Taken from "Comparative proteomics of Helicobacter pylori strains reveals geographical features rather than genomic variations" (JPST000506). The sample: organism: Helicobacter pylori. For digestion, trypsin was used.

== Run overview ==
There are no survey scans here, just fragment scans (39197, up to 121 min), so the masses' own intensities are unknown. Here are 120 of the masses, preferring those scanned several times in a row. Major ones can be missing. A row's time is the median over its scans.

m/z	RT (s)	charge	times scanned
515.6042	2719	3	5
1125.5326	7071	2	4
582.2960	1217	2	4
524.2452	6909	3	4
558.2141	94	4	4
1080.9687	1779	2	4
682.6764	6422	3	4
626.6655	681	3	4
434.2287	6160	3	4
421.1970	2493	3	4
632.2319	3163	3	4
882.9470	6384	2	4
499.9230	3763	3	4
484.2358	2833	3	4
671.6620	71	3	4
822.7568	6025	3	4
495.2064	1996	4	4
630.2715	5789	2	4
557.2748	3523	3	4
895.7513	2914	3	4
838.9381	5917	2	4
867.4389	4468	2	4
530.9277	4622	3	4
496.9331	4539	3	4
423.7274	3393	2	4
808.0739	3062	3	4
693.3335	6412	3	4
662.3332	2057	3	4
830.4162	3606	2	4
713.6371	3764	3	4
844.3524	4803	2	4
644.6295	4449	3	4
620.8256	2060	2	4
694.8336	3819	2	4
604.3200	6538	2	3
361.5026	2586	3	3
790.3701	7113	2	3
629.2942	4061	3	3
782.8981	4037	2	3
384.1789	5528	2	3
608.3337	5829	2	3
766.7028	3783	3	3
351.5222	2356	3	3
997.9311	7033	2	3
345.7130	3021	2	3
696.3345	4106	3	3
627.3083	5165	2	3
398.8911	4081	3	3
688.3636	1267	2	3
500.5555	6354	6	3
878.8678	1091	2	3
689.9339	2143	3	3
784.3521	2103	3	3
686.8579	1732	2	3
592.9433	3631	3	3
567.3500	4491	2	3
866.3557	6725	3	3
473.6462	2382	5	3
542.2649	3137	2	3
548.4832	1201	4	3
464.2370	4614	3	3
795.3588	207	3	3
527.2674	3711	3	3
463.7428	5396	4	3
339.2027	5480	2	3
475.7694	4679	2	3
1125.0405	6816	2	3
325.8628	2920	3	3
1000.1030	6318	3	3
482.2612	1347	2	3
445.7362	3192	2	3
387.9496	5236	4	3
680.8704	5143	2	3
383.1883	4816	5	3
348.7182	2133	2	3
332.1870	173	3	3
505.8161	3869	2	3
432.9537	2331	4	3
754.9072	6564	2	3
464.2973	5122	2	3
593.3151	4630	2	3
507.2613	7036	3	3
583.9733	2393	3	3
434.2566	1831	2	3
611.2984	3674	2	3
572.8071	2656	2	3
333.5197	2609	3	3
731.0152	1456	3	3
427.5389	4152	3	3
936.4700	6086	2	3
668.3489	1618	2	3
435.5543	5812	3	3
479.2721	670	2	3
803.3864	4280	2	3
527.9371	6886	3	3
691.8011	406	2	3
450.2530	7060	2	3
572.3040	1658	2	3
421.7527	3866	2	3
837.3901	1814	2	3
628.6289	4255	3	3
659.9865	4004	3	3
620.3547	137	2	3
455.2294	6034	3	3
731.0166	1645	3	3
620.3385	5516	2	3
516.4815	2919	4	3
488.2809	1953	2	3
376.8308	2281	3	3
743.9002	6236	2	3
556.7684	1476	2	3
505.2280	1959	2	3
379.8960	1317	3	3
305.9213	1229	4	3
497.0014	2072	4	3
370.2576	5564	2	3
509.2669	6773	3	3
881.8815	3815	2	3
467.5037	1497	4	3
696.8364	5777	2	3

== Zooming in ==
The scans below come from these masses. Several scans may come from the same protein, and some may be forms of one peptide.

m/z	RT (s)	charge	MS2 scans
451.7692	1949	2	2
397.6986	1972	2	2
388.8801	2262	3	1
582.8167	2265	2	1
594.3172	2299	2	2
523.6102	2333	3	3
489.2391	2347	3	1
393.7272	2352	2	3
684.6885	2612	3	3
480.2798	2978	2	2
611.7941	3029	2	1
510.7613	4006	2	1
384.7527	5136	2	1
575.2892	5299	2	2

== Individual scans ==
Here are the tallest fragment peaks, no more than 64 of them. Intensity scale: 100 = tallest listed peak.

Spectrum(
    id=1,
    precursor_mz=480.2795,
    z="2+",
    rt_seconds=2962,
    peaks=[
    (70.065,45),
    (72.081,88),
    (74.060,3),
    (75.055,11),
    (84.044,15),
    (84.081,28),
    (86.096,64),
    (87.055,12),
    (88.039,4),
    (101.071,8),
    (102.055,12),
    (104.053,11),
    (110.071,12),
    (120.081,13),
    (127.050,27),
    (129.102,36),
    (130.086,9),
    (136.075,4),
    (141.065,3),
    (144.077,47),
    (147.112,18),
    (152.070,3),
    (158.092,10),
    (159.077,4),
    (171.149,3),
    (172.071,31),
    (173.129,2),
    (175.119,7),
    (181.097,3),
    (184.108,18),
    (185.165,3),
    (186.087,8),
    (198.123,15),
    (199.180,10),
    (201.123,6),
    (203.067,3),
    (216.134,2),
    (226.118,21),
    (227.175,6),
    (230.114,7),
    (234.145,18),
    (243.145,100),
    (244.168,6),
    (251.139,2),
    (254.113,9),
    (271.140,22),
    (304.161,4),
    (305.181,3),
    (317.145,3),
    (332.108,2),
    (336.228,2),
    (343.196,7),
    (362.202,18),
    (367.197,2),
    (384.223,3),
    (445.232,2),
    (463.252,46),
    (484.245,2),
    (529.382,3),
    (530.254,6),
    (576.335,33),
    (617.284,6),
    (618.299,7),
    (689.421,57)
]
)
Shortlist:
#1 [Carbamidomethyl]-NVLITGASK (80%)
Source protein: 3-oxoacyl-[acyl-carrier-protein] reductase (fabG, A0A7K1P154), if the peptide is right
Ion assignments: a(2)+ at 243.15; immonium V at 72.08; immonium L/I at 86.10; y(7)+ at 689.42; a(1)+ at 144.08; y(5)+ at 463.25; y(1)-H2O+ at 129.10; y(6)+ at 576.34; b(1)+ at 172.07; immonium K-NH3 at 84.08; b(2)+ at 271.14; y(4)+ at 362.20; y(2)+ at 234.15; y(1)+ at 147.11; immonium N at 87.06; int. LI-CO at 199.18; b(2)-NH3+ at 254.11; y(1)-NH3+ at 130.09; int. ITGA at 343.20; int. TGA at 230.11; int. LI at 227.18; int. TG at 159.08; y(3)+ at 305.18; int. TG-H2O at 141.07; int. TGAS at 317.15; immonium T at 74.06; b(3)+ at 384.22; y(2)-H2O+ at 216.13; b(3)-NH3+ at 367.20

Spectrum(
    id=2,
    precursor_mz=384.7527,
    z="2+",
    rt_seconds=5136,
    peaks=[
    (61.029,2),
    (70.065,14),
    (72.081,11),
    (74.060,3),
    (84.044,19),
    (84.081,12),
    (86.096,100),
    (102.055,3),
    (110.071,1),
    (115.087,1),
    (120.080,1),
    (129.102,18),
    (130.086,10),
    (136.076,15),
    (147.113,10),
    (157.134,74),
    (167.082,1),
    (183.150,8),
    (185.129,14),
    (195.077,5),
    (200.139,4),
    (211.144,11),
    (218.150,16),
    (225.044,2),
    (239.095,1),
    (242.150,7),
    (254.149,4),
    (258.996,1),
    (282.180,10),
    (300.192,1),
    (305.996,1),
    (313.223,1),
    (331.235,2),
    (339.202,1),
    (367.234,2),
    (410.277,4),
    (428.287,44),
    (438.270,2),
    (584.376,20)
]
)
Shortlist:
#1 ALGVPLAK (98%)
Source protein: Carbamoyl phosphate synthase large chain (carB, O25577)
Ion assignments: immonium L/I at 86.10; a(2)+ at 157.13; y(4)+ at 428.29; y(6)+ at 584.38; y(1)-H2O+ at 129.10; y(2)+ at 218.15; b(2)+ at 185.13; immonium P at 70.07; immonium K-NH3 at 84.08; int. PL at 211.14; immonium V at 72.08; y(1)+ at 147.11; int. PLA at 282.18; y(1)-NH3+ at 130.09; int. PL-CO at 183.15; b(3)+ at 242.15; int. GVP at 254.15; y(2)-H2O+ at 200.14; y(4)-H2O+ at 410.28; y(3)+ at 331.24; int. LGVP at 367.23; b(5)+ at 438.27; y(3)-H2O+ at 313.22

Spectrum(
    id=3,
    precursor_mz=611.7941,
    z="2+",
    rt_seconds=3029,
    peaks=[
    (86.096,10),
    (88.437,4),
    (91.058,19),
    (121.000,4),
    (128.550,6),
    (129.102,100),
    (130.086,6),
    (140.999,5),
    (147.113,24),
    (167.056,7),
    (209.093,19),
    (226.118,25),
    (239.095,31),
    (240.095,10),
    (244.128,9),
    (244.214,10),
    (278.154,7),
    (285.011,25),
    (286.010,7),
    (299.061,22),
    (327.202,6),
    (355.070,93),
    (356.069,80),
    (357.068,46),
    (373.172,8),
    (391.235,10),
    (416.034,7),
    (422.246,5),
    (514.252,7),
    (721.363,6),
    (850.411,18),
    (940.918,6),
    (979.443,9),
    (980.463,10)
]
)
Shortlist:
#1 DKEEAC[Carbamidomethyl]VLMK (99%)
Source protein: Carbamoyl phosphate synthase large chain (carB, O25577)
Ion assignments: y(1)-H2O+ at 129.10; b(2)-H2O+ at 226.12; y(1)+ at 147.11; y(7)+ at 850.41; immonium L/I at 86.10; y(3)+ at 391.24; y(8)+ at 979.44; b(2)+ at 244.13; b(3)+ at 373.17; y(2)+ at 278.15; y(1)-NH3+ at 130.09; y(6)+ at 721.36

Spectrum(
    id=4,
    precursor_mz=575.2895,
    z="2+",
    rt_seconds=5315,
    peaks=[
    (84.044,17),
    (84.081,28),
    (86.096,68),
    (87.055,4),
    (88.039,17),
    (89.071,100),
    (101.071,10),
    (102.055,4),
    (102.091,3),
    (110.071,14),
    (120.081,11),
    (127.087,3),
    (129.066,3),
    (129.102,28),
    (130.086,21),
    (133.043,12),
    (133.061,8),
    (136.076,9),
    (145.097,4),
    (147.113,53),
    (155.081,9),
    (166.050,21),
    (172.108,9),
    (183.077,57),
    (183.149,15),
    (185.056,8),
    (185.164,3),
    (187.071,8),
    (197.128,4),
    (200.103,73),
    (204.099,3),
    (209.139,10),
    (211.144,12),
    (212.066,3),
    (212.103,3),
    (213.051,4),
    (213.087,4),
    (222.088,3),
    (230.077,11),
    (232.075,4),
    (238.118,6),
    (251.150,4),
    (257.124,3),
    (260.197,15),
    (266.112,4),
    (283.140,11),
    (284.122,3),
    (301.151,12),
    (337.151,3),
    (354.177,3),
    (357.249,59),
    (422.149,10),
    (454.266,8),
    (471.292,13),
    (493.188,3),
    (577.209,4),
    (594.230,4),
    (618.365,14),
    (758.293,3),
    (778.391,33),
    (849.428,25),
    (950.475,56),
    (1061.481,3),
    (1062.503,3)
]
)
Shortlist:
#1 AQTAC[Carbamidomethyl]FNPIK (99%)
Source protein: Carbamoyl phosphate synthase large chain (carB, O25577)
Ion assignments: b(2)+ at 200.10; immonium L/I at 86.10; y(3)+ at 357.25; b(2)-NH3+ at 183.08; y(8)+ at 950.48; y(1)+ at 147.11; y(6)+ at 778.39; y(1)-H2O+ at 129.10; immonium K-NH3 at 84.08; y(7)+ at 849.43; y(1)-NH3+ at 130.09; immonium Q-NH3 at 84.04; int. PI-CO at 183.15; y(2)+ at 260.20; y(5)+ at 618.37; y(4)+ at 471.29; immonium C(cam) at 133.04; b(3)+ at 301.15; int. PI at 211.14; immonium F at 120.08; b(3)-H2O+ at 283.14; int. C[Carbamidomethyl]FN at 422.15; immonium Q at 101.07; a(2)+ at 172.11; y(4)-NH3+ at 454.27; immonium N at 87.06; int. AC[Carbamidomethyl] at 232.08; b(4)-H2O+ at 354.18; int. NP at 212.10; b(3)-NH3+ at 284.12; int. AC[Carbamidomethyl]FN at 493.19

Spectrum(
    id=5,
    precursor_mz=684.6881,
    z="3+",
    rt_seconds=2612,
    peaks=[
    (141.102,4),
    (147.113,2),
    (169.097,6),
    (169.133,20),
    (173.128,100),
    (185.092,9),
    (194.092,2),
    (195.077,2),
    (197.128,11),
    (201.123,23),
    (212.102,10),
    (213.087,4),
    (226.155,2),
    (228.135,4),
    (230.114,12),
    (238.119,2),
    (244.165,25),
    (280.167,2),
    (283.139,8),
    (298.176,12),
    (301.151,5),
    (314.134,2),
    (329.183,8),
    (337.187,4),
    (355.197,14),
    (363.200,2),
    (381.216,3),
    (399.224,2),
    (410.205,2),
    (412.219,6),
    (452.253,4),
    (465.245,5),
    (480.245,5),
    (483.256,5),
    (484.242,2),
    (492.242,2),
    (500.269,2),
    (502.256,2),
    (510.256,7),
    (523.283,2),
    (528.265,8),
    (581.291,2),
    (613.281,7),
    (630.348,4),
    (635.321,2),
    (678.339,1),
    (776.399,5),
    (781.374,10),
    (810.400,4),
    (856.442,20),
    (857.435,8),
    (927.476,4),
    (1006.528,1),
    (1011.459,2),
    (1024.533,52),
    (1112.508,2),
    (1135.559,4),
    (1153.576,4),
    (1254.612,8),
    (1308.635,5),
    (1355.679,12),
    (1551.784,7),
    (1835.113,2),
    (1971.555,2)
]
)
Shortlist:
#1 TVQTAPVTTEPAPEKEEPK (99%)
Source protein: a variant or close relative of OmpA family protein (F7218_06335, A0A7K1P178)
Ion assignments: a(2)+ at 173.13; y(9)+ at 1024.53; y(2)+ at 244.17; b(2)+ at 201.12; y(7)+ at 856.44; int. PV-CO at 169.13; y(3)-H2O+ at 355.20; y(12)+ at 1355.68; int. PVT at 298.18; int. QT at 230.11; int. PV at 197.13; int. QT-H2O at 212.10; y(11)+ at 1254.61; int. QTA-H2O at 283.14; int. PVTTE at 528.27; b(3)+ at 329.18; y(14)+ at 1551.78; int. PEKEE at 613.28; b(4)-H2O+ at 412.22; int. AP at 169.10; b(5)-H2O+ at 483.26; y(14)++ at 776.40; int. QTA at 301.15; int. VQ at 228.14; y(8)+ at 927.48; int. AP-CO at 141.10; y(10)+ at 1153.58; y(5)+ at 630.35; y(10)-H2O+ at 1135.56; int. PVT-H2O at 280.17; y(2)-H2O+ at 226.16; b(5)-NH3+ at 484.24; y(4)+ at 502.26; y(1)+ at 147.11; b(6)-NH3+ at 581.29; int. PVTT at 399.22; y(9)-H2O+ at 1006.53; y(12)++ at 678.34

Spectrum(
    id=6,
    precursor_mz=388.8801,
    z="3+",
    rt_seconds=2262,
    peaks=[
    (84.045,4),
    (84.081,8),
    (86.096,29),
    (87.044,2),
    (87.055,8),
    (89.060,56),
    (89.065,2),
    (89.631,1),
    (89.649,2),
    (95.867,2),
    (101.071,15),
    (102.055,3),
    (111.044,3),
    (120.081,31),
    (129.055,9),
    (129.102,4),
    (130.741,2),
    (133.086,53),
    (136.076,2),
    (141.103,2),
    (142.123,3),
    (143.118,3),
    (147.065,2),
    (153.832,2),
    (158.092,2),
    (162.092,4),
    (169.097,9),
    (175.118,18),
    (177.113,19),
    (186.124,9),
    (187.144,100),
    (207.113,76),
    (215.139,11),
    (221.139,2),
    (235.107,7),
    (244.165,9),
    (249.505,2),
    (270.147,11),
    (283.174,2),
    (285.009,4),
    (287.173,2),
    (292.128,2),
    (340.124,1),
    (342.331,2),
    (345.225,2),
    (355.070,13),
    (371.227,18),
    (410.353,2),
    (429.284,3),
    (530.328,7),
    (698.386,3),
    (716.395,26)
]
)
Shortlist:
#1 TISFGETK[Carbamidomethyl]PK (70%)
Source protein: OmpA family protein (F7218_06335, A0A7K1P178), if the peptide is right
Ion assignments: a(2)+ at 187.14; immonium F at 120.08; immonium L/I at 86.10; y(6)+ at 716.40; b(2)+ at 215.14; y(2)+ at 244.17; immonium K-NH3 at 84.08; y(4)+ at 530.33; immonium E-H2O at 84.05; y(1)-H2O+ at 129.10; immonium E at 102.06; y(3)+ at 429.28; y(6)-H2O+ at 698.39; int. SFG at 292.13

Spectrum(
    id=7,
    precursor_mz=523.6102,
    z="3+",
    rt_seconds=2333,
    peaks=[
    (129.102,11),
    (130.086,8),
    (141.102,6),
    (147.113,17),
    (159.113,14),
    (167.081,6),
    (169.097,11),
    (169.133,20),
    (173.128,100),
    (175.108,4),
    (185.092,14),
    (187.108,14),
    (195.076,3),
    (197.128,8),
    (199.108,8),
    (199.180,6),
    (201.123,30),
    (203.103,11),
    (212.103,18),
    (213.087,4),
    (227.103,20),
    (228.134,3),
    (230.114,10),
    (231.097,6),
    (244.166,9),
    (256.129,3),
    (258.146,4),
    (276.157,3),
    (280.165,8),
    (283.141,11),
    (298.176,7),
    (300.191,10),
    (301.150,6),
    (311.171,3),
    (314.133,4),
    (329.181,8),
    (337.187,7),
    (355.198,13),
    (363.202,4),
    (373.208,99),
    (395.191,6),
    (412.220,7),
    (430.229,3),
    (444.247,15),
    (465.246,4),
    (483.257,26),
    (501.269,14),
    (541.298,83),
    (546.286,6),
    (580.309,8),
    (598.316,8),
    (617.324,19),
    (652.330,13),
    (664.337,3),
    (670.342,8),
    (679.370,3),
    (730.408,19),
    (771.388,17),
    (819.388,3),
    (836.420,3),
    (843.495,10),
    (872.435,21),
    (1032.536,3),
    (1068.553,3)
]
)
Relative to scan 5, this peptide measures about 483.23 Da lighter. Shared peaks include that scan's b(2)+, b(3)+ and y(1)+. Shifted by that mass: that scan's y(7)+ to 373.21 (y(3)+ here), y(8)+ to 444.25 (y(4)+ here), y(9)+ to 541.30 (y(5)+ here), y(10)+ to 670.34 (y(6)+ here), y(11)+ to 771.39 (y(7)+ here).
Shortlist:
#1 TVQTAPVTTEPAPEK (99%)
Source protein: a variant or close relative of OmpA family protein (F7218_06335, A0A7K1P178)
Ion assignments: a(2)+ at 173.13; y(3)+ at 373.21; y(5)+ at 541.30; b(2)+ at 201.12; b(5)-H2O+ at 483.26; y(8)+ at 872.44; int. EP at 227.10; int. PV-CO at 169.13; int. QT-H2O at 212.10; y(1)+ at 147.11; y(7)+ at 771.39; y(4)+ at 444.25; b(5)+ at 501.27; int. TT-H2O at 185.09; y(3)++ at 187.11; y(6)-H2O+ at 652.33; y(3)-H2O+ at 355.20; int. QTA-H2O at 283.14; y(1)-H2O+ at 129.10; int. TT at 203.10; int. AP at 169.10; int. QT at 230.11; y(6)+ at 670.34; b(6)+ at 598.32; b(3)+ at 329.18; int. PVT-H2O at 280.17; int. EP-CO at 199.11; y(1)-NH3+ at 130.09; int. PV at 197.13; b(6)-H2O+ at 580.31; b(4)-H2O+ at 412.22; int. PVT at 298.18; int. EPAP at 395.19; int. QTA at 301.15; int. AP-CO at 141.10; int. TE at 231.10; int. TE-H2O at 213.09; y(2)-H2O+ at 258.15; int. TT-CO at 175.11; b(4)+ at 430.23; int. VQ at 228.13; y(2)+ at 276.16; b(3)-H2O+ at 311.17; y(10)+ at 1068.55; b(7)-H2O+ at 679.37

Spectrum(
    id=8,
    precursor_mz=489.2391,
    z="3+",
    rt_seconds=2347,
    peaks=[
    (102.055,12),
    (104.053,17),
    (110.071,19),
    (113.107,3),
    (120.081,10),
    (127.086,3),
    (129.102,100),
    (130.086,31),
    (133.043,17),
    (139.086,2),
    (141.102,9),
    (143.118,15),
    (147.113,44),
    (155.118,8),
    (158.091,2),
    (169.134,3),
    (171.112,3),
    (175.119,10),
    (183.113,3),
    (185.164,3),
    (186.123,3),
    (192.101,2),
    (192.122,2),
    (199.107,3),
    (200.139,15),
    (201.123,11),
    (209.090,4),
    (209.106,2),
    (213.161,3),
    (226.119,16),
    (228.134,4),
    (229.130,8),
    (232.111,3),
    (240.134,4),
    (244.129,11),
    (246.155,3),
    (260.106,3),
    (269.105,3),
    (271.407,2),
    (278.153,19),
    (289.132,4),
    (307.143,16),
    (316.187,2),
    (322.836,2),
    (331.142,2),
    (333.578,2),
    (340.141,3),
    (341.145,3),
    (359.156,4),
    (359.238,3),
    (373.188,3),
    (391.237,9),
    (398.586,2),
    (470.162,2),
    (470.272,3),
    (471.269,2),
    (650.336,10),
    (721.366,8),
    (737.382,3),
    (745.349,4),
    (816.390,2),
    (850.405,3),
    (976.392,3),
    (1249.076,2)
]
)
Relative to scan 3, this peptide measures about 243.12 Da heavier. Shared peaks include that scan's b(2)+, y(1)+, y(2)+ and y(3)+.
Shortlist:
#1 DKDKEEAC[Carbamidomethyl]VLMK (99%)
Source protein: Carbamoyl phosphate synthase large chain (carB, O25577)
Ion assignments: y(1)-H2O+ at 129.10; y(1)+ at 147.11; y(1)-NH3+ at 130.09; y(2)+ at 278.15; immonium M at 104.05; immonium C(cam) at 133.04; b(2)-H2O+ at 226.12; immonium E at 102.06; b(2)+ at 244.13; y(5)+ at 650.34; y(3)+ at 391.24; b(3)+ at 359.16; b(3)-H2O+ at 341.15; int. C[Carbamidomethyl]VL at 373.19; int. AC[Carbamidomethyl]V at 331.14

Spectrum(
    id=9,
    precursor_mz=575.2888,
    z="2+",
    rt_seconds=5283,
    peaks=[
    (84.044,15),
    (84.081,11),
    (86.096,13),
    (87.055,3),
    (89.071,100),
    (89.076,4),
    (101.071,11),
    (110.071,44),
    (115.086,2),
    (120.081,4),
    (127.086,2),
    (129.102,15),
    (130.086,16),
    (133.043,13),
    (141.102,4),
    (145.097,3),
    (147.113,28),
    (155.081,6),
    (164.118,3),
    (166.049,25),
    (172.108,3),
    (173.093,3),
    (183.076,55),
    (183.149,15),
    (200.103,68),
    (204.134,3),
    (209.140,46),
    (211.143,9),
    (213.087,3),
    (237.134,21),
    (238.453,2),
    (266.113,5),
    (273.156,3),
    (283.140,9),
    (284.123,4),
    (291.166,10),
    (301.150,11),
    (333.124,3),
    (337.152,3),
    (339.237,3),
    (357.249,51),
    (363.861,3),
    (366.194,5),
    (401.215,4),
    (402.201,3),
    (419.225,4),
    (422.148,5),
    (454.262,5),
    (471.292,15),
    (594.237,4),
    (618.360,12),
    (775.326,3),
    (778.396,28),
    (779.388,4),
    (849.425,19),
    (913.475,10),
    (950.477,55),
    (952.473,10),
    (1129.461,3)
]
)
Same precursor as scan 4. Shared peaks include scan 4's b(3)+, y(1)+, y(3)+, y(4)+, y(5)+, y(6)+, y(7)+ and y(8)+.
Shortlist:
#1 AQTAC[Carbamidomethyl]FNPIK (99%)
Source protein: Carbamoyl phosphate synthase large chain (carB, O25577)
Ion assignments: b(2)+ at 200.10; y(8)+ at 950.48; b(2)-NH3+ at 183.08; y(3)+ at 357.25; y(1)+ at 147.11; y(6)+ at 778.40; y(7)+ at 849.43; y(1)-NH3+ at 130.09; immonium Q-NH3 at 84.04; int. PI-CO at 183.15; y(1)-H2O+ at 129.10; y(4)+ at 471.29; immonium C(cam) at 133.04; immonium L/I at 86.10; y(5)+ at 618.36; b(3)+ at 301.15; immonium Q at 101.07; immonium K-NH3 at 84.08; b(3)-H2O+ at 283.14; int. PI at 211.14; int. TA-H2O at 155.08; int. C[Carbamidomethyl]FN at 422.15; y(4)-NH3+ at 454.26; immonium F at 120.08; b(3)-NH3+ at 284.12; a(2)+ at 172.11; b(7)-H2O+ at 775.33; int. TA-CO at 145.10; y(3)-H2O+ at 339.24; int. TAC[Carbamidomethyl] at 333.12; a(3)+ at 273.16; int. TA at 173.09; immonium N at 87.06

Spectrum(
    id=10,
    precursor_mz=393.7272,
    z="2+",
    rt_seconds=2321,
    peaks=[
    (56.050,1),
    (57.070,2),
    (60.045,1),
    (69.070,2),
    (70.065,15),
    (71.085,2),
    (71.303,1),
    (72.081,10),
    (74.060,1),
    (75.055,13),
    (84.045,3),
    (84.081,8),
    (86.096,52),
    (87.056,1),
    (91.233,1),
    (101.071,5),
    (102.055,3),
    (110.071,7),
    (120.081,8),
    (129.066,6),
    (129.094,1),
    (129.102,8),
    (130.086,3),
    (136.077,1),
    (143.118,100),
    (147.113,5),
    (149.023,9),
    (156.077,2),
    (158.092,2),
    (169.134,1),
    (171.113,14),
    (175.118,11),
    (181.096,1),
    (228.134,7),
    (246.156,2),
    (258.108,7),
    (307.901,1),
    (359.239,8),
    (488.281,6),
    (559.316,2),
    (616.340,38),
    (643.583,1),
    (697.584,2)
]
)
Shortlist:
#1 GIGAEIAR (99%)
Source protein: 3-oxoacyl-[acyl-carrier-protein] reductase (fabG, A0A7K1P154)
Ion assignments: a(2)+ at 143.12; immonium L/I at 86.10; y(6)+ at 616.34; b(2)+ at 171.11; y(1)+ at 175.12; y(3)+ at 359.24; b(3)+ at 228.13; int. GAE at 258.11; y(4)+ at 488.28; int. GA at 129.07; int. GA-CO at 101.07; immonium E at 102.06; immonium E-H2O at 84.05; y(2)+ at 246.16; y(5)+ at 559.32; y(1)-NH3+ at 158.09

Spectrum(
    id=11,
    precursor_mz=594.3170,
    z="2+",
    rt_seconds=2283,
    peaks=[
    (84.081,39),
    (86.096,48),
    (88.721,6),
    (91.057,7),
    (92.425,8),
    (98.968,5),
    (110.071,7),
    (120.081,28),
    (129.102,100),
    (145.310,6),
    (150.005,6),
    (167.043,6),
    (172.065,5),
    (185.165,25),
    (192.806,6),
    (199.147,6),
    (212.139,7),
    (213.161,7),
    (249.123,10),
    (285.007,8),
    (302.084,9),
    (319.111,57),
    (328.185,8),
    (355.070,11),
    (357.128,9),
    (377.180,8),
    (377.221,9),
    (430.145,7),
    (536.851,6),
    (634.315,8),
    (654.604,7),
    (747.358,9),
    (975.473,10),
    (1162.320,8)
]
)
Shortlist:
#1 VIDIAEDREK (90%)
Source protein: Carbamoyl phosphate synthase large chain (carB, O25577)
Ion assignments: y(1)-H2O+ at 129.10; immonium L/I at 86.10; immonium K-NH3 at 84.08; a(2)+ at 185.17; y(8)+ at 975.47; y(6)+ at 747.36; b(3)+ at 328.19; b(2)+ at 213.16

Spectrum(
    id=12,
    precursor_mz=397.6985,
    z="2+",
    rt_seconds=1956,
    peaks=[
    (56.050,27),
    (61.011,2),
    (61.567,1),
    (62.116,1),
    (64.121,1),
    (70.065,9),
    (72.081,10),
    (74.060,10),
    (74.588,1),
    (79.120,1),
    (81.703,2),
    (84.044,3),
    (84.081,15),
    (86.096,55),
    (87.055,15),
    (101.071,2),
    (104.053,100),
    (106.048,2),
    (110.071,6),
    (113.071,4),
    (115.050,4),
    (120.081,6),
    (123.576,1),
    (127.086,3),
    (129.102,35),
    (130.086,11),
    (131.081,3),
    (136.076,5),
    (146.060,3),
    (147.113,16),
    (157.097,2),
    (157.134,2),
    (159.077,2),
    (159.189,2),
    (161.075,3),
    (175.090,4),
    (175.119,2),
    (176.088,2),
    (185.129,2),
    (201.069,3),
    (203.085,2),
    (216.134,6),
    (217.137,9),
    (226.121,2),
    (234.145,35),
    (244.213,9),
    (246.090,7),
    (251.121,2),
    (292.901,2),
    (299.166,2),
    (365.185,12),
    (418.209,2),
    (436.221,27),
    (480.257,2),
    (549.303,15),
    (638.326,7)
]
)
Shortlist:
#1 GGMIAMSK (99%)
Source protein: 3-oxoacyl-[acyl-carrier-protein] reductase (fabG, A0A7K1P154)
Ion assignments: immonium M at 104.05; immonium L/I at 86.10; y(1)-H2O+ at 129.10; y(2)+ at 234.15; y(4)+ at 436.22; y(1)+ at 147.11; immonium K-NH3 at 84.08; y(5)+ at 549.30; a(2)+ at 87.06; y(3)+ at 365.19; y(1)-NH3+ at 130.09; b(3)+ at 246.09; y(2)-H2O+ at 216.13; int. AM-CO at 175.09; b(2)+ at 115.05; int. IA-CO at 157.13; int. AM at 203.09; y(4)-H2O+ at 418.21; int. IA at 185.13

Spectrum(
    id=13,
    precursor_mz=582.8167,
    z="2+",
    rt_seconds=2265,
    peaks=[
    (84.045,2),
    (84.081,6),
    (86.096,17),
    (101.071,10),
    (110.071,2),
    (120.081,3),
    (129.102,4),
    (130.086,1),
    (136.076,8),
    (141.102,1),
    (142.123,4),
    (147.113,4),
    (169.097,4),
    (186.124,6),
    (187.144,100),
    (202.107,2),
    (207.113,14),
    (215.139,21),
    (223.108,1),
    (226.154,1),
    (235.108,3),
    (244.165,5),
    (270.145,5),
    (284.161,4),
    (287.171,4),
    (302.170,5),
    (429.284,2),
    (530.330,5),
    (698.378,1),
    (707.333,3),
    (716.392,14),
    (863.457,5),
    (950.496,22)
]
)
Shortlist:
#1 TISFGETK[Carbamidomethyl]PK (90%)
Source protein: OmpA family protein (F7218_06335, A0A7K1P178)
Ion assignments: a(2)+ at 187.14; y(8)+ at 950.50; b(2)+ at 215.14; immonium L/I at 86.10; y(6)+ at 716.39; int. SF-CO at 207.11; immonium K-NH3 at 84.08; y(7)+ at 863.46; y(4)+ at 530.33; y(2)+ at 244.17; b(3)+ at 302.17; int. TK[Carbamidomethyl] at 287.17; y(1)-H2O+ at 129.10; b(3)-H2O+ at 284.16; y(1)+ at 147.11; immonium F at 120.08; int. SF at 235.11; immonium E-H2O at 84.05; y(3)+ at 429.28; y(1)-NH3+ at 130.09; y(6)-H2O+ at 698.38; y(2)-H2O+ at 226.15

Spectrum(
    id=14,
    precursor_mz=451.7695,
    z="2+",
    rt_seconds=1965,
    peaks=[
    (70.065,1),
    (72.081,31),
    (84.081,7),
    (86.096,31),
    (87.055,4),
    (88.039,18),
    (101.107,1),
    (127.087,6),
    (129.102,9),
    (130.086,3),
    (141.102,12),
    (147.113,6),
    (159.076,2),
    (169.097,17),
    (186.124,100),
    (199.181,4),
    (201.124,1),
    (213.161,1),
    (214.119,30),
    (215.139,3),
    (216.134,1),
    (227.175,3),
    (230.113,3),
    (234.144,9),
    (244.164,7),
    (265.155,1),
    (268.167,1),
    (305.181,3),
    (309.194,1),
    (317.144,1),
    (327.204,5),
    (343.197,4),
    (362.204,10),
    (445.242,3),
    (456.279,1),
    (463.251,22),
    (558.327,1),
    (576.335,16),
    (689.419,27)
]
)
Shortlist:
#1 NVLITGASK (99%)
Source protein: 3-oxoacyl-[acyl-carrier-protein] reductase (fabG, A0A7K1P154)
Ion assignments: a(2)+ at 186.12; immonium L/I at 86.10; immonium V at 72.08; b(2)+ at 214.12; y(7)+ at 689.42; y(5)+ at 463.25; y(6)+ at 576.34; y(4)+ at 362.20; y(2)+ at 234.14; y(1)-H2O+ at 129.10; immonium K-NH3 at 84.08; y(1)+ at 147.11; b(3)+ at 327.20; int. LI-CO at 199.18; int. ITGA at 343.20; a(1)+ at 87.06; int. TGA at 230.11; y(1)-NH3+ at 130.09; int. LI at 227.18; y(3)+ at 305.18; int. IT at 215.14; y(5)-H2O+ at 445.24; int. TG at 159.08; y(2)-H2O+ at 216.13; int. VL at 213.16; int. TGAS at 317.14; immonium K at 101.11; b(3)-H2O+ at 309.19; y(6)-H2O+ at 558.33

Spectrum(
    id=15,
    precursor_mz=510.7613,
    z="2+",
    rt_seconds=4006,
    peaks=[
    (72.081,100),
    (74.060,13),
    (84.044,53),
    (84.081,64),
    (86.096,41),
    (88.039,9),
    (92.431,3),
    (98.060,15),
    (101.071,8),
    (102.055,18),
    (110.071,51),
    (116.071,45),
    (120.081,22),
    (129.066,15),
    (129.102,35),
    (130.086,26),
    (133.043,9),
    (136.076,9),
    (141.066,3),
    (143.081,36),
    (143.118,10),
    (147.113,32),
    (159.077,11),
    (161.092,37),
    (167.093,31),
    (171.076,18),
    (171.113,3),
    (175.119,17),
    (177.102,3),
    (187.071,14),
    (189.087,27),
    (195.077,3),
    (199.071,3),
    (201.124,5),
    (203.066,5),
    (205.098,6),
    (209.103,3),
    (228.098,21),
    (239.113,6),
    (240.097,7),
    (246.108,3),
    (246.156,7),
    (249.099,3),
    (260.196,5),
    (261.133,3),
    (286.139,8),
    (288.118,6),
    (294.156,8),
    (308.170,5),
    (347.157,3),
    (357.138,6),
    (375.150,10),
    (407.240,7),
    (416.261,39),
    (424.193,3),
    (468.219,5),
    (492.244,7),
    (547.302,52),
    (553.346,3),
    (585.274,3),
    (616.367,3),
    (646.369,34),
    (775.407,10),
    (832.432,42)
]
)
Shortlist:
#1 STGEVMGIAR (99%)
Source protein: Carbamoyl phosphate synthase large chain (carB, O25577)
Ion assignments: immonium V at 72.08; immonium E-H2O at 84.04; y(5)+ at 547.30; y(8)+ at 832.43; immonium L/I at 86.10; y(4)+ at 416.26; a(2)+ at 161.09; y(6)+ at 646.37; b(2)+ at 189.09; b(3)-H2O+ at 228.10; immonium E at 102.06; b(2)-H2O+ at 171.08; y(1)+ at 175.12; int. GE at 187.07; immonium T at 74.06; int. TG at 159.08; b(4)+ at 375.15; int. GI-CO at 143.12; y(7)+ at 775.41; int. GEV at 286.14; y(2)+ at 246.16; int. TGE at 288.12; b(4)-H2O+ at 357.14; a(4)+ at 347.16; int. TG-H2O at 141.07; b(3)+ at 246.11; int. GI at 171.11

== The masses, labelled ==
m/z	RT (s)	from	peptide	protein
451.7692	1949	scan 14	NVLITGASK	fabG
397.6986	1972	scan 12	GGMIAMSK	fabG
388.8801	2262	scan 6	TISFGETK[Carbamidomethyl]PK (uncertain)	OmpA family protein (A0A7K1P178), if the peptide is right
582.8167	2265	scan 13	TISFGETK[Carbamidomethyl]PK	OmpA family protein (A0A7K1P178)
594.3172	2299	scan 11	VIDIAEDREK	carB
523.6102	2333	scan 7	TVQTAPVTTEPAPEK	a variant or close relative of OmpA family protein (A0A7K1P178)
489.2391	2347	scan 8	DKDKEEAC[Carbamidomethyl]VLMK	carB
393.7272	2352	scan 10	GIGAEIAR	fabG
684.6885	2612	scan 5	TVQTAPVTTEPAPEKEEPK	a variant or close relative of OmpA family protein (A0A7K1P178)
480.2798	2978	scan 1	[Carbamidomethyl]-NVLITGASK (uncertain)	fabG, if the peptide is right
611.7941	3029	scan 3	DKEEAC[Carbamidomethyl]VLMK	carB
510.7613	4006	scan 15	STGEVMGIAR	carB
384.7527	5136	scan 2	ALGVPLAK	carB
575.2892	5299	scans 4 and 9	AQTAC[Carbamidomethyl]FNPIK	carB

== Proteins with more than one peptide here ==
- Scans 2, 3, 4, 8, 9, 11 and 15: 6 peptides of Carbamoyl phosphate synthase large chain (carB, O25577). These scans cover residues 667-676, 857-864, 928-937, 946-955 and 966-977 of its 1085 residues.
- Scans 5, 7 and 13: 3 peptides of OmpA family protein (F7218_06335, A0A7K1P178) or of its close relatives. Scan 6 may belong here too.
- Scans 10, 12 and 14: 3 peptides of 3-oxoacyl-[acyl-carrier-protein] reductase (fabG, A0A7K1P154). These scans cover residues 7-23 and 160-167 of its 247 residues. Scan 1 may belong here too.